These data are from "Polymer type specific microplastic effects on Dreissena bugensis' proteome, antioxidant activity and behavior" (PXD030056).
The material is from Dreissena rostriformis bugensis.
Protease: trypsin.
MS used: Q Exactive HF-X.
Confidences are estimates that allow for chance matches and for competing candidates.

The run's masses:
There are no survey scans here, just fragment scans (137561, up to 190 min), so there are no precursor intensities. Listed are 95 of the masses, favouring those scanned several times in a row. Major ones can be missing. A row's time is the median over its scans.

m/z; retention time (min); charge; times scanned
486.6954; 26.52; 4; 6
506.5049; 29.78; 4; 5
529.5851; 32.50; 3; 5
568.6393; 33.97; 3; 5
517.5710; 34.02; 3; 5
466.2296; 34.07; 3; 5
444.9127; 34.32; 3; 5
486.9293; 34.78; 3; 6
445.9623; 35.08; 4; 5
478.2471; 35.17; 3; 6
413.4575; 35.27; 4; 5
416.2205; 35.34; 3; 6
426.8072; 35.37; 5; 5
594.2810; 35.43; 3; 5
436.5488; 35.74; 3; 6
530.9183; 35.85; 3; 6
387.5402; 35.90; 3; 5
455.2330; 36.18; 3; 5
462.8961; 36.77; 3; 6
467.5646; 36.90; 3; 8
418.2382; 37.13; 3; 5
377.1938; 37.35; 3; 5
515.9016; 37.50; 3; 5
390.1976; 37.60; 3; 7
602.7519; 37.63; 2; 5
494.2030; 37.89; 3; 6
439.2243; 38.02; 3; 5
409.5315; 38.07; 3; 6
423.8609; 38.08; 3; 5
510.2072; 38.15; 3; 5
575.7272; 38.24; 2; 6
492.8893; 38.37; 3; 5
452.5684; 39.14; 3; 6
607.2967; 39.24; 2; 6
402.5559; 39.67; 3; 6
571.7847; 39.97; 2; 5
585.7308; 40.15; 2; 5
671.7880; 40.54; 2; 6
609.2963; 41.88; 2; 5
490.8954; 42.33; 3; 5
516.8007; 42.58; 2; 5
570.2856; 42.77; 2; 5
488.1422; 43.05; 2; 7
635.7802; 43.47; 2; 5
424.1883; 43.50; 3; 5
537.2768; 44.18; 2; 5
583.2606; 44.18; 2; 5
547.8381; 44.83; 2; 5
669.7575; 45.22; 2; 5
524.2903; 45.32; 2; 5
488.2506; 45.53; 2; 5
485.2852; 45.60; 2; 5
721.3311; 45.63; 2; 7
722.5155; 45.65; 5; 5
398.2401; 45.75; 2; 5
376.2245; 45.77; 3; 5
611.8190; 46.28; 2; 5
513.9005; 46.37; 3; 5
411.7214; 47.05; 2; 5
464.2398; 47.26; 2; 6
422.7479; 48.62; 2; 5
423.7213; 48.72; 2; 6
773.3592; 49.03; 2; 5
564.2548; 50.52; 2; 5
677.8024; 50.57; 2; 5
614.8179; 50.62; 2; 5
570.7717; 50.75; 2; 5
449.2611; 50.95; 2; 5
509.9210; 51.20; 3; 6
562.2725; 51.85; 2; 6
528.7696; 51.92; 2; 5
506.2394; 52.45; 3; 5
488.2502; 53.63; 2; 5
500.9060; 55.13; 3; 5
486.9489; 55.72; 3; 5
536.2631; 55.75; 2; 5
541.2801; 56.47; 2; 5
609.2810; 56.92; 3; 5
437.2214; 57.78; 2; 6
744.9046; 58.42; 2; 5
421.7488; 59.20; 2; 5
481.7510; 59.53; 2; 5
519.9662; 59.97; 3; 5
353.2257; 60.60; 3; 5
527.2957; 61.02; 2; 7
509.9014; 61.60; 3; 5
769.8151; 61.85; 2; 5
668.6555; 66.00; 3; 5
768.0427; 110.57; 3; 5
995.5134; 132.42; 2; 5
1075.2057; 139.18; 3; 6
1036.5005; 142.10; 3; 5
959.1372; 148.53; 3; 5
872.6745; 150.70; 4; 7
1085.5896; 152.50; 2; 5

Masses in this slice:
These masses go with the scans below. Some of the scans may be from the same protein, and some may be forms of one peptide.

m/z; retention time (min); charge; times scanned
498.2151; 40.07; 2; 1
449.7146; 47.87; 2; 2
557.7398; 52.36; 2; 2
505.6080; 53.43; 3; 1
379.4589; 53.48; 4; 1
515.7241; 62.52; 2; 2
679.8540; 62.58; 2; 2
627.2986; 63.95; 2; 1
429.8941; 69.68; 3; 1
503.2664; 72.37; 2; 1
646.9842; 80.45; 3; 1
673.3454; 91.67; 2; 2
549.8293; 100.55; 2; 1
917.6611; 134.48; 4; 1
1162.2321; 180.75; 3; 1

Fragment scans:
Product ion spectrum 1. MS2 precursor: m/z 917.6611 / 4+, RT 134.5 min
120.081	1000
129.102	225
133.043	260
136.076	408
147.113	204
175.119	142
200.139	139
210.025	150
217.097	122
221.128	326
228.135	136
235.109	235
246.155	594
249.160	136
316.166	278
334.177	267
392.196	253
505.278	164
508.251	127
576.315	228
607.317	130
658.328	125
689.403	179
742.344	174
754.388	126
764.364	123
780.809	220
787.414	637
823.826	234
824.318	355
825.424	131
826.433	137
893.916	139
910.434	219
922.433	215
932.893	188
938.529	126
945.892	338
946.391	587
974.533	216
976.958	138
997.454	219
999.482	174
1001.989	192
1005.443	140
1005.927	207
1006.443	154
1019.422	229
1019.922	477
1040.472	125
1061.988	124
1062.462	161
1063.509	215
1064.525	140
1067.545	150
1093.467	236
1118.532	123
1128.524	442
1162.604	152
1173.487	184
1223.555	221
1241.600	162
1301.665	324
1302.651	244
Matched peaks: 120.081 is b2-NH3++, 946.391 is b16++ M+1, 1019.922 is b17++ M+1, 945.892 is b16++, 133.043 is immonium C(cam), 392.196 is y3, 1302.651 is y13-H2O, 823.826 is b14++, 1019.422 is b17++, 576.315 is y5, 129.102 is y1-H2O, 974.533 is y9, 147.113 is y1, 1173.487 is b31+++, 689.403 is y6, 505.278 is y4, 1162.604 is y11, 658.328 is b5
Match: RVEC(cam)ISMDDSNHDSPFFFC(cam)GTSTGDILAINMK as its M+3 isotope (0.60) or RVEC(cam)ISMDDSN(deam)HDSPFFFC(cam)GTSTGDILAINMK as its M+2 isotope (0.30)
Either deamidation, or the instrument picked a heavier isotope.

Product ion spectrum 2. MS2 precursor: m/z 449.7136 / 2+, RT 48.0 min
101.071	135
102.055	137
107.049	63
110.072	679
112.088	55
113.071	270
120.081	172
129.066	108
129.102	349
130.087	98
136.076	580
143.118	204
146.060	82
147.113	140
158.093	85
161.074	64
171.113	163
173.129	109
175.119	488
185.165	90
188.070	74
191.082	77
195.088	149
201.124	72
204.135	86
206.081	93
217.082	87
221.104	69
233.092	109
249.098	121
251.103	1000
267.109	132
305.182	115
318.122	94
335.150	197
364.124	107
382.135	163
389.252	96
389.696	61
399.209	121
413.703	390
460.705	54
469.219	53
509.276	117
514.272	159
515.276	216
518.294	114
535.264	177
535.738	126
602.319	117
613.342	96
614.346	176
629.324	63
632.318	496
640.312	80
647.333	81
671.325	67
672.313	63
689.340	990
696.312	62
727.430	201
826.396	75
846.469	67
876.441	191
Matched peaks: 129.102 is y1-H2O, 120.081 is immonium F, 147.113 is y1, 102.055 is immonium E, 101.071 is a2, 509.276 is y5, 305.182 is y3, 129.066 is b2, 130.087 is y1-NH3, 204.135 is y2, 640.312 is y6
Match: GAEMGFTGK as its M+1 isotope (0.90)

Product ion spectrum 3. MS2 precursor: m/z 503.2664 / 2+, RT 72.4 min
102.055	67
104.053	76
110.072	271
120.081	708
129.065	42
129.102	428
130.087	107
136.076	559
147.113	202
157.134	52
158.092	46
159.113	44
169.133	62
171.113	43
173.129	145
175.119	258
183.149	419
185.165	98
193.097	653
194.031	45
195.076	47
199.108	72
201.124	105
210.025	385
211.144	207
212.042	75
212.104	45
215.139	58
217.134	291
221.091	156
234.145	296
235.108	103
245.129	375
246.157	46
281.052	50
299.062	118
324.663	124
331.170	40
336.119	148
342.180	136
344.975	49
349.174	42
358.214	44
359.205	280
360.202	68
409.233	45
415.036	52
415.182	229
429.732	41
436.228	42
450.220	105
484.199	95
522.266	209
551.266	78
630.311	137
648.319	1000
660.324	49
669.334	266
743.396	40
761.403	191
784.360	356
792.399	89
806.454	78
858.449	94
Matched peaks: 648.319 is y6, 120.081 is immonium F, 129.102 is y1-H2O, 245.129 is b2, 234.145 is y2, 217.134 is a2, 415.182 is int PTTD, 147.113 is y1, 761.403 is y7, 630.311 is y6-H2O, 324.663 is y6++, 130.087 is y1-NH3, 450.220 is y4, 858.449 is y8, 551.266 is y5, 358.214 is b3, 349.174 is y3, 429.732 is y8++, 743.396 is y7-H2O
Match: FPLPTTDSK (0.99)

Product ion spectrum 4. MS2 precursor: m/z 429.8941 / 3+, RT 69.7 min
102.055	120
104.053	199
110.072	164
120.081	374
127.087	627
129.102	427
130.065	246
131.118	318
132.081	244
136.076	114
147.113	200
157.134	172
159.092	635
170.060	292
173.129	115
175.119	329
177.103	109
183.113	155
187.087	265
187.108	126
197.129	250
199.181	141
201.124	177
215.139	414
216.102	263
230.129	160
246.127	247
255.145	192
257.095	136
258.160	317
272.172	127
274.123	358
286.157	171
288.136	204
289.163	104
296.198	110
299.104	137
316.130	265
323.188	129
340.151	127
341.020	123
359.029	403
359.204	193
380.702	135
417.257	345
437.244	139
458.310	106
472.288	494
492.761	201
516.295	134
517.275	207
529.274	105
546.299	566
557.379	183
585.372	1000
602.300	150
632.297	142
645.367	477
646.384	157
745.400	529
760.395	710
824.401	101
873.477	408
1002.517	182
Matched peaks: 760.395 is y6, 159.092 is immonium W, 546.299 is y4, 645.367 is y5, 129.102 is y1-H2O, 873.477 is y7, 417.257 is y3, 258.160 is a2, 492.761 is y8-H2O++, 147.113 is y1, 1002.517 is y8, 286.157 is b2, 437.244 is y7++, 380.702 is y6++, 323.188 is y5++, 102.055 is immonium E, 529.274 is y4-NH3
Match: VWELDVENRK (0.99)

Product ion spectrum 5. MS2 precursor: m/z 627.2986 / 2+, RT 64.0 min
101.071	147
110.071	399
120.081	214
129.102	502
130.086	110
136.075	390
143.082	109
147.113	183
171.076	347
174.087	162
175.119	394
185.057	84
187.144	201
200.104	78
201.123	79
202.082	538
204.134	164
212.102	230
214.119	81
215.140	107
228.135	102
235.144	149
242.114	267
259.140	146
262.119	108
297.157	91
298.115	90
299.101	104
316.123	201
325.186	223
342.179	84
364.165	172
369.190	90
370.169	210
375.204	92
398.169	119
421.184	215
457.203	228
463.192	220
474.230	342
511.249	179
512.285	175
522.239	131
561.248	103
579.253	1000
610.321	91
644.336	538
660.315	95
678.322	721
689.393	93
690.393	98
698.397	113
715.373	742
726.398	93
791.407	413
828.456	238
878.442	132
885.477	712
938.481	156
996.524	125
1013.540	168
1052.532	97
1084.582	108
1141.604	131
Matched peaks: 579.253 is y6, 678.322 is y7, 202.082 is b2, 129.102 is y1-H2O, 791.407 is y8, 463.192 is b4, 421.184 is y4, 120.081 is immonium F, 316.123 is b3, 147.113 is y1, 364.165 is y3, 204.134 is y2, 174.087 is a2, 938.481 is y9, 522.239 is y5, 130.086 is y1-NH3, 299.101 is b3-NH3, 561.248 is y6-H2O, 1052.532 is y10, 660.315 is y7-H2O, 375.204 is int NFL, 298.115 is b3-H2O, 185.057 is b2-NH3
Match: NSNFLVGTGC(cam)GK (0.99)

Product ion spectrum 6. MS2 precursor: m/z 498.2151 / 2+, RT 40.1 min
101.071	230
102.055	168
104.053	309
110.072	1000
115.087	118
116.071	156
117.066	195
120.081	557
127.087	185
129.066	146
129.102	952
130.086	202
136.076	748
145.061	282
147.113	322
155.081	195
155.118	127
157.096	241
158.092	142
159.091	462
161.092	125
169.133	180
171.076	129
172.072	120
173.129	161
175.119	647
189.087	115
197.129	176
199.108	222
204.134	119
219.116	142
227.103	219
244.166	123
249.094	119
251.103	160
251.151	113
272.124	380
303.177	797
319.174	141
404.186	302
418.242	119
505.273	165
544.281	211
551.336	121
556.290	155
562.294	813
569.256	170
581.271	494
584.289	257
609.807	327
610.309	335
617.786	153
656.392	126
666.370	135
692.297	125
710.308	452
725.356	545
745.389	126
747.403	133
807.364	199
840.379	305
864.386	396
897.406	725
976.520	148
Matched peaks: 303.177 is y2, 136.076 is immonium Y, 175.119 is y1, 581.271 is y4, 710.308 is y5, 864.386 is y7, 104.053 is immonium M, 404.186 is y6++, 101.071 is immonium Q, 807.364 is y6, 102.055 is immonium E, 158.092 is y1-NH3, 692.297 is y5-H2O
Match: MGPEYDQR (0.99)
Probable co-eluting peptide: VGDYGSVSGR (2+), giving 157.096 is b2, 272.124 is b3, 319.174 is y3, 418.242 is y4, 505.273 is y5, 562.294 is y6, 725.356 is y7, 897.406 is y9

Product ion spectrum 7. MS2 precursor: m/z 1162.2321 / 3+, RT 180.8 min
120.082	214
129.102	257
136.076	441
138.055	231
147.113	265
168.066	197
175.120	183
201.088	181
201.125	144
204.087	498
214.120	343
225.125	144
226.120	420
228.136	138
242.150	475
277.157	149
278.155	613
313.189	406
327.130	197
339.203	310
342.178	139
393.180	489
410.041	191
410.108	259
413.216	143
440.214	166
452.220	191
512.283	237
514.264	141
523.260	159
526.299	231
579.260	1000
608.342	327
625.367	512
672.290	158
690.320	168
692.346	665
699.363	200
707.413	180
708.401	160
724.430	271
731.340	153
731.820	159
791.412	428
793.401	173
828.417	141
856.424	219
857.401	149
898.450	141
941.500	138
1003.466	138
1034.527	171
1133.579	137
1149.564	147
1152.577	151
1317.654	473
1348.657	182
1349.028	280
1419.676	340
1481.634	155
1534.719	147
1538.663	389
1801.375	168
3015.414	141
Matched peaks: 579.260 is y4, 692.346 is y5, 278.155 is y2, 625.367 is b6, 393.180 is y3, 136.076 is immonium Y, 791.412 is y6, 313.189 is b3, 1538.663 is y14, 214.120 is b2, 608.342 is b6-NH3, 724.430 is b7, 147.113 is y1, 129.102 is y1-H2O, 512.283 is b5, 120.082 is immonium F, 707.413 is b7-NH3, 1034.527 is y9, 1481.634 is y13, 277.157 is int LY, 1149.564 is y10, 201.125 is int SL, 413.216 is int NVQA, 514.264 is int VIWD, 342.178 is int NVQ, 228.136 is int VQ, 941.500 is b9-NH3
Match: VNVQALVFSPN(deam)DLYLASLGGC(cam)DDGSVVIWDMK as its M+1 isotope (0.65) or VNVQALVFSPNDLYLASLGGC(cam)DDGSVVIWDMK as its M+2 isotope (0.25)
Either deamidation, or the instrument picked a heavier isotope.

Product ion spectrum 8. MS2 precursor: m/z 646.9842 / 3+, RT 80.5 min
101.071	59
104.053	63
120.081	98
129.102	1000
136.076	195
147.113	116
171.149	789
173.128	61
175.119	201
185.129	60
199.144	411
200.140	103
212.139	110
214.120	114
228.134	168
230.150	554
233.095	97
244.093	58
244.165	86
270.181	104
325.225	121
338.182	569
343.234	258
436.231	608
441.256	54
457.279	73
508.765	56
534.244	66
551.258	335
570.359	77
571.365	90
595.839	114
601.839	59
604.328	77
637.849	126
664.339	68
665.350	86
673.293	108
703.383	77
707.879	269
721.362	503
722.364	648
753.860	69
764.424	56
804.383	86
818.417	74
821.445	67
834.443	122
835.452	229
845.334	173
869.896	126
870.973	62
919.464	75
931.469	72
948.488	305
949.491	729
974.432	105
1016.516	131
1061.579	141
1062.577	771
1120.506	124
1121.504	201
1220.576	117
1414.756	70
Matched peaks: none
Match: unknown

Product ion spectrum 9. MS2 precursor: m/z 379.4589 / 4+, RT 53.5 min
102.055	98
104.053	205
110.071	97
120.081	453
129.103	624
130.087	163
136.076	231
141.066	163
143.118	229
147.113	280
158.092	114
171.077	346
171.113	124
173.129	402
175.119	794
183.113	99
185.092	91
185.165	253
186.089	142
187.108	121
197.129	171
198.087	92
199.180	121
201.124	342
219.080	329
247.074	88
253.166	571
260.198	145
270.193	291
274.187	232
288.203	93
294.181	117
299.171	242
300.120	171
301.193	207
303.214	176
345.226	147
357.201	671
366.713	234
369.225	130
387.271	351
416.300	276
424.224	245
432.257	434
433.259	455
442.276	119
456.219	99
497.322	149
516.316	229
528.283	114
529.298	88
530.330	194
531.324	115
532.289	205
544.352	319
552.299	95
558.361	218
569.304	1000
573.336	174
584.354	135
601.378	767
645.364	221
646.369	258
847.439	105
Matched peaks: 569.304 is b5, 175.119 is y1, 601.378 is y5, 253.166 is b2-NH3, 544.352 is y4, 270.193 is b2, 416.300 is y3, 424.224 is y7++, 299.171 is int GQI, 366.713 is y6++, 301.193 is y5++, 104.053 is immonium M, 303.214 is y2, 300.120 is int PSD, 584.354 is y5-NH3, 158.092 is y1-NH3, 847.439 is y7, 456.219 is int RPSD
Match: IRPSDVDMGQIKR (0.99)

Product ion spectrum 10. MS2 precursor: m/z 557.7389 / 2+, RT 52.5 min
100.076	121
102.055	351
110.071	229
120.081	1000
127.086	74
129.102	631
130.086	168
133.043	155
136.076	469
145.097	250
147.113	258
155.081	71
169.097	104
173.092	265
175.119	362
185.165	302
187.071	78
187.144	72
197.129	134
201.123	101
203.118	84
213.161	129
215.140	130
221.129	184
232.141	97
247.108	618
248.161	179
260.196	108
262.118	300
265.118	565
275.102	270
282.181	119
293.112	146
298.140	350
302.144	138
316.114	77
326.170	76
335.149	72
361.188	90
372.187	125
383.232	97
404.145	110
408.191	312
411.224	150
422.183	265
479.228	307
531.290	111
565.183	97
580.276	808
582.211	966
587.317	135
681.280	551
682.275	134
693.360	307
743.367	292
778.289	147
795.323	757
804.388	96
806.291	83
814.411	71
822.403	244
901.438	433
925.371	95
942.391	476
Matched peaks: 120.081 is immonium F, 582.211 is y4, 795.323 is y6, 681.280 is y5, 942.391 is y7, 175.119 is y1, 173.092 is b2, 422.183 is y3, 145.097 is a2, 133.043 is immonium C(cam), 778.289 is y6-NH3, 565.183 is y4-NH3, 925.371 is y7-NH3, 361.188 is int FNV, 335.149 is y2, 155.081 is b2-H2O
Match: ATFNVC(cam)SC(cam)R (0.99)

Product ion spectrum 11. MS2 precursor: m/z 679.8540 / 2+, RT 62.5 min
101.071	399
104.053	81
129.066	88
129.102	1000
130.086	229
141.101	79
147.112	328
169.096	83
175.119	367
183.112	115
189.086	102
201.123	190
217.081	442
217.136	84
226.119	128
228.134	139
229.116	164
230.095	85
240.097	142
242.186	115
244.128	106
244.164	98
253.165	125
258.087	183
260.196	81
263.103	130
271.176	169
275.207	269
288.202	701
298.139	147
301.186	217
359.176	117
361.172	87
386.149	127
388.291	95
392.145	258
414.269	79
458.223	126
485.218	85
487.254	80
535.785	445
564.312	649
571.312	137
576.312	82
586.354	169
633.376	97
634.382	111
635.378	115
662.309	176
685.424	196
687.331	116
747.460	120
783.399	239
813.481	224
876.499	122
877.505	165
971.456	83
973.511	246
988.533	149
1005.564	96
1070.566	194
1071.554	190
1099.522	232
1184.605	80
Matched peaks: 129.102 is y1-H2O, 101.071 is immonium Q, 147.112 is y1, 783.399 is b7, 1099.522 is b10, 130.086 is y1-NH3, 253.165 is b2-NH3, 242.186 is y2-H2O, 971.456 is b9, 576.312 is y5, 260.196 is y2, 104.053 is immonium M
Match: IRPSDVDMGQIK (0.90)
Probable co-eluting peptide: TDAPC(cam)QVTAIGPK (2+), giving 217.081 is b2, 244.164 is y2, 301.186 is y3, 414.269 is y4, 586.354 is y6, 685.424 is y7, 813.481 is y8, 973.511 is y9, 1070.566 is y10

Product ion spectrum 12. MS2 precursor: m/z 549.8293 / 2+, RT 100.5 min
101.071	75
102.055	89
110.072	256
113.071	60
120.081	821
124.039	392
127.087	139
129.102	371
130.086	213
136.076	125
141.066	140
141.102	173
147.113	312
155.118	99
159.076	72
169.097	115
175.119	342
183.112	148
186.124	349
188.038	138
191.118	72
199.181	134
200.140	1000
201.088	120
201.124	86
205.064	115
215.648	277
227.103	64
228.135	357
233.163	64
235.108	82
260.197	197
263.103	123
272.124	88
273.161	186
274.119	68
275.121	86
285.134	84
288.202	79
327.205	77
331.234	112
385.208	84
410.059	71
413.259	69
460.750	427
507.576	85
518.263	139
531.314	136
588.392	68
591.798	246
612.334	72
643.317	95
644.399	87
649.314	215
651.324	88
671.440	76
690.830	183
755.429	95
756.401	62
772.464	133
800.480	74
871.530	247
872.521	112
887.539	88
Matched peaks: 200.140 is a2, 129.102 is y1-H2O, 228.135 is b2, 147.113 is y1, 871.530 is y8, 130.086 is y1-NH3, 260.197 is y2, 531.314 is y5, 772.464 is y7, 331.234 is y3, 755.429 is y7-NH3, 102.055 is immonium E, 272.124 is int AEA, 644.399 is y6, 385.208 is int LAEA, 327.205 is b3, 101.071 is immonium Q
Match: NIVQLAEAIK (0.99)

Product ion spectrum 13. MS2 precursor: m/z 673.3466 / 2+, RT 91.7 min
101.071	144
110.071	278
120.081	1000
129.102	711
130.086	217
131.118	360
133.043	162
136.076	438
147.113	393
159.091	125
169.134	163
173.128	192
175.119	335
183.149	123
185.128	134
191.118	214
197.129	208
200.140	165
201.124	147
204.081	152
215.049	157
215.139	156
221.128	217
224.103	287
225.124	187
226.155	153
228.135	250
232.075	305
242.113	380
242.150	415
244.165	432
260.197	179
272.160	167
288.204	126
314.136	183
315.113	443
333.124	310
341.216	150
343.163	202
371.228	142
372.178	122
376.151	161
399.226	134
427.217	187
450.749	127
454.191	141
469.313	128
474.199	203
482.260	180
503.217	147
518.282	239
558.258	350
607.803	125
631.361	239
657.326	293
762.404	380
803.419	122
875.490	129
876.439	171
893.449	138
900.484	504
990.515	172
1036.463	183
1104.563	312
Matched peaks: 129.102 is y1-H2O, 900.484 is y8, 315.113 is b3-H2O, 244.165 is y2, 147.113 is y1, 333.124 is b3, 232.075 is b2, 130.086 is y1-NH3, 133.043 is immonium C(cam), 226.155 is y2-H2O, 204.081 is a2, 450.749 is y8++
Match: AC(cam)TLPDTIMVPK (0.99)

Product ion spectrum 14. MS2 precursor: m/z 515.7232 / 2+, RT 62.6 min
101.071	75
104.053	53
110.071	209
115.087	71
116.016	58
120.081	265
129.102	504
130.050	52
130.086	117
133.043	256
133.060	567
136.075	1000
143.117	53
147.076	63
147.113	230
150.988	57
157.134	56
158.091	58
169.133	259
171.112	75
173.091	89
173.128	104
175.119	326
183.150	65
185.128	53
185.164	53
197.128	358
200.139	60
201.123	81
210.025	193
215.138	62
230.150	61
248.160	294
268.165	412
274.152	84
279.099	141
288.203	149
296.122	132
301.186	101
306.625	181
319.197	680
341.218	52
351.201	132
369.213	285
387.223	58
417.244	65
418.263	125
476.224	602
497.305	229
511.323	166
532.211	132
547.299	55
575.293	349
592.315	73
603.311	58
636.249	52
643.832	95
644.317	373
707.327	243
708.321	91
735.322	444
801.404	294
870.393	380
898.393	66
Matched peaks: 136.075 is immonium Y, 476.224 is b4, 133.060 is y1, 735.322 is b6, 870.393 is a7, 575.293 is b5, 120.081 is immonium F, 133.043 is immonium C(cam), 707.327 is a6, 279.099 is y2-NH3, 296.122 is y2, 898.393 is b7, 547.299 is a5
Match: GRFDVC(cam)YN (0.95)

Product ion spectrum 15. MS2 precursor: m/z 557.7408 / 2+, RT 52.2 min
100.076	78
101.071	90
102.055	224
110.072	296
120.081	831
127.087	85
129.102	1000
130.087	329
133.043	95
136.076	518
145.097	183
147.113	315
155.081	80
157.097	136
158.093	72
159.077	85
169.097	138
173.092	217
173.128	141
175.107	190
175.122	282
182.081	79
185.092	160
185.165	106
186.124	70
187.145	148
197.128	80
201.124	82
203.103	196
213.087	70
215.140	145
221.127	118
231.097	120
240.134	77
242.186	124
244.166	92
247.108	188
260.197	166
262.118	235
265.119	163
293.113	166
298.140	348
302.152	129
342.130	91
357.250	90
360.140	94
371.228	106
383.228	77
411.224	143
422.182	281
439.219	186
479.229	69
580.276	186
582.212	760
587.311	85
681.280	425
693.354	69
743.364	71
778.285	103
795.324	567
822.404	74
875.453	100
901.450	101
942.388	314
Same precursor as scan 10 and at about the same time. The peaks in common include that scan's b2, y3, y4, y5, y6 and y7.
Matched peaks: 120.081 is immonium F, 582.212 is y4, 795.324 is y6, 681.280 is y5, 942.388 is y7, 422.182 is y3, 173.092 is b2, 145.097 is a2, 302.152 is b3-H2O, 133.043 is immonium C(cam), 155.081 is b2-H2O, 158.093 is y1-NH3
Match: ATFNVC(cam)SC(cam)R (0.99)

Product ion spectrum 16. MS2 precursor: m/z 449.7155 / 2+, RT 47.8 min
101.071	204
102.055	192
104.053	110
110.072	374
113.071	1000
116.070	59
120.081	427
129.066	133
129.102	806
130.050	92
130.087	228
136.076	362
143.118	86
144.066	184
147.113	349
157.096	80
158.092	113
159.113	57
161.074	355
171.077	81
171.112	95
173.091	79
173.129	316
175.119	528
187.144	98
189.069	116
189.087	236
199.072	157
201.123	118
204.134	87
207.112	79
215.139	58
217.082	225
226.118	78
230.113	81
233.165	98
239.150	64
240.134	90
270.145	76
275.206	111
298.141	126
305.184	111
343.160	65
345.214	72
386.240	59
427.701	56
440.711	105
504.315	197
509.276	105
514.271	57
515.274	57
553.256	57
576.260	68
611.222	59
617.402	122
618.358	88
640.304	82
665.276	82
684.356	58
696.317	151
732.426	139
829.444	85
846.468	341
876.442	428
Matched peaks: 129.102 is y1-H2O, 120.081 is immonium F, 147.113 is y1, 130.087 is y1-NH3, 101.071 is a2, 102.055 is immonium E, 129.066 is b2, 305.184 is y3, 104.053 is immonium M, 509.276 is y5, 204.134 is y2, 640.304 is y6, 230.113 is a3
Match: GAEMGFTGK as its M+1 isotope (0.80)

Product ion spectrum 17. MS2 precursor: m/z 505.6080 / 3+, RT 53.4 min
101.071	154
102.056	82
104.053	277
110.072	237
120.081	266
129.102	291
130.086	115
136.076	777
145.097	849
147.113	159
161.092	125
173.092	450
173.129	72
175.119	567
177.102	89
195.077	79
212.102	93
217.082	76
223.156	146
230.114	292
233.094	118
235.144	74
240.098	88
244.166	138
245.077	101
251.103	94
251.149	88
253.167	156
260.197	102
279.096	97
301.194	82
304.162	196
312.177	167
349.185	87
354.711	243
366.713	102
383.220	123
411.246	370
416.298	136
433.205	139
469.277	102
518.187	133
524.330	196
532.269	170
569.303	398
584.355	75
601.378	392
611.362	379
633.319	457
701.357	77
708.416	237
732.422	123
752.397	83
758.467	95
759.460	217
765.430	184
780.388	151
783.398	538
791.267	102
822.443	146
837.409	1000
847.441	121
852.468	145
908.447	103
The same neutral mass as scan 9, at another charge and at about the same time. Shared peaks include that scan's b5, y1, y3, y5, y5++, y6++ and y7.
Matched peaks: 175.119 is y1, 783.398 is b7, 569.303 is b5, 601.378 is y5, 104.053 is immonium M, 253.167 is b2-NH3, 101.071 is immonium Q, 416.298 is y3, 732.422 is y6, 847.441 is y7, 366.713 is y6++, 301.194 is y5++, 584.355 is y5-NH3
Match: IRPSDVDMGQIKR (0.99)
Probable co-eluting peptide: QEYDESGPSIVHR (3+), giving 312.177 is y2, 411.246 is y3, 524.330 is y4, 611.362 is y5, 708.416 is y6, 852.468 is y8

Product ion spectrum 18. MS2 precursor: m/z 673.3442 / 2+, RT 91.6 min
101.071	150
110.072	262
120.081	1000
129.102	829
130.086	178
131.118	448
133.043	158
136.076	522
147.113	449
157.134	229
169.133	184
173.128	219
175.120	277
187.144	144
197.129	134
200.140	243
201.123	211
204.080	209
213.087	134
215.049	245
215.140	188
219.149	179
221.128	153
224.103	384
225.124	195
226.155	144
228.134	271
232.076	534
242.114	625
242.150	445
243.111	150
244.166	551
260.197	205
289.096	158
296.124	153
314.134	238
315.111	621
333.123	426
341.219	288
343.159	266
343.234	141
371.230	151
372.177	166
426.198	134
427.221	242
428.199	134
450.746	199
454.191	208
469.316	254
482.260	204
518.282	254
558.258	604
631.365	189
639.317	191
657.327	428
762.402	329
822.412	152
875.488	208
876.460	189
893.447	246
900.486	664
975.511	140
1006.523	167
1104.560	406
Same precursor as scan 13 and at about the same time. The peaks in common include scan 13's b2, b3, y1, y2, y8 and y8++.
Matched peaks: 129.102 is y1-H2O, 900.486 is y8, 315.111 is b3-H2O, 558.258 is int PDTIM, 244.166 is y2, 232.076 is b2, 147.113 is y1, 657.327 is int PDTIMV, 333.123 is b3, 427.221 is int TLPD, 314.134 is int PDT, 204.080 is a2, 450.746 is y8++, 130.086 is y1-NH3, 133.043 is immonium C(cam), 296.124 is int PDT-H2O, 226.155 is y2-H2O, 343.234 is y3, 428.199 is b4-H2O
Match: AC(cam)TLPDTIMVPK (0.99)

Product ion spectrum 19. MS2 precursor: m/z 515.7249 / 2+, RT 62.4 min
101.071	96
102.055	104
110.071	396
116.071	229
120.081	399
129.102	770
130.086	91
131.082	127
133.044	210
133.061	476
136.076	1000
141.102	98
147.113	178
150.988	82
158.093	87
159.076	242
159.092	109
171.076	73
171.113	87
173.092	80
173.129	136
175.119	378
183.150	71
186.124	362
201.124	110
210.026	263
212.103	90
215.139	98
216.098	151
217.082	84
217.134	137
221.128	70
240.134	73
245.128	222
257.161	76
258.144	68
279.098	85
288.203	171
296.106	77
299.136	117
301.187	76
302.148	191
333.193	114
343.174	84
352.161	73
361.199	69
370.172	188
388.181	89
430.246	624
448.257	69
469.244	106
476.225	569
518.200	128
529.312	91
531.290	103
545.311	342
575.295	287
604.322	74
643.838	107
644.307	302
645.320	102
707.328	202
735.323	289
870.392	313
Same precursor as scan 14 and at about the same time. Recurring here: that scan's b4, b5, b6 and y1.
Matched peaks: 136.076 is immonium Y, 476.225 is b4, 133.061 is y1, 120.081 is immonium F, 735.323 is b6, 575.295 is b5, 133.044 is immonium C(cam), 707.328 is a6, 279.098 is y2-NH3, 361.199 is b3
Match: GRFDVC(cam)YN (0.95)

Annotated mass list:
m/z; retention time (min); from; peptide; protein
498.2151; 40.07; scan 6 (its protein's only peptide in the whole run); MGPEYDQR; Cytochrome c oxidase assembly factor 3 (A0A9D3YL68) (rests on one peptide)
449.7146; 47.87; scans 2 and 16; GAEMGFTGK as its M+1 isotope; Citramalyl-CoA lyase, mitochondrial (A0A9D4HP24)
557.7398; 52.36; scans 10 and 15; ATFNVC(cam)SC(cam)R; Uncharacterized protein (A0A9D4KKP6)
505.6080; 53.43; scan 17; IRPSDVDMGQIKR; Cilia- and flagella-associated protein 52 (A0A9D4LNY8)
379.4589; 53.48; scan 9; IRPSDVDMGQIKR; Cilia- and flagella-associated protein 52 (A0A9D4LNY8)
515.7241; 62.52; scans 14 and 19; GRFDVC(cam)YN; Uncharacterized protein (A0A9D4KKP6)
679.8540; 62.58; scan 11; IRPSDVDMGQIK; Cilia- and flagella-associated protein 52 (A0A9D4LNY8)
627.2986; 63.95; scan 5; NSNFLVGTGC(cam)GK; Cilia- and flagella-associated protein 52 (A0A9D4LNY8)
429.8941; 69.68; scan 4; VWELDVENRK; Cilia- and flagella-associated protein 52 (A0A9D4LNY8)
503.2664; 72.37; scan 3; FPLPTTDSK; Cilia- and flagella-associated protein 52 (A0A9D4LNY8)
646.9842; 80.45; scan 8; unknown; -
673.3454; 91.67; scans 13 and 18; AC(cam)TLPDTIMVPK; Citramalyl-CoA lyase, mitochondrial (A0A9D4HP24)
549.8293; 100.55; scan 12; NIVQLAEAIK; Citramalyl-CoA lyase, mitochondrial (A0A9D4HP24)
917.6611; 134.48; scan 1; RVEC(cam)ISMDDSNHDSPFFFC(cam)GTSTGDILAINMK as its M+3 isotope (uncertain); Cilia- and flagella-associated protein 52 (A0A9D4LNY8)
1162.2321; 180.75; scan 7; VNVQALVFSPN(deam)DLYLASLGGC(cam)DDGSVVIWDMK as its M+1 isotope (uncertain); Cilia- and flagella-associated protein 52 (A0A9D4LNY8)

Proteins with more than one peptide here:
- Scans 1, 3, 4, 5, 7, 9, 11 and 17: 7 peptides of Cilia- and flagella-associated protein 52 (DPMN_025231, A0A9D4LNY8, Dreissena polymorpha). These scans cover residues 115-146, 187-241, 267-278 and 284-292 of its 328 residues.
- Scans 2, 12, 13 and 18: 3 peptides of Citramalyl-CoA lyase, mitochondrial (DPMN_050224, A0A9D4HP24, Dreissena polymorpha). These scans cover residues 128-139, 264-272 and 332-341 of its 343 residues. Scan 16 may belong here too.
- Scans 10, 14, 15 and 19: 2 peptides of Uncharacterized protein (DPMN_115160, A0A9D4KKP6, Dreissena polymorpha). These scans cover residues 106-114 and 174-181 of its 181 residues.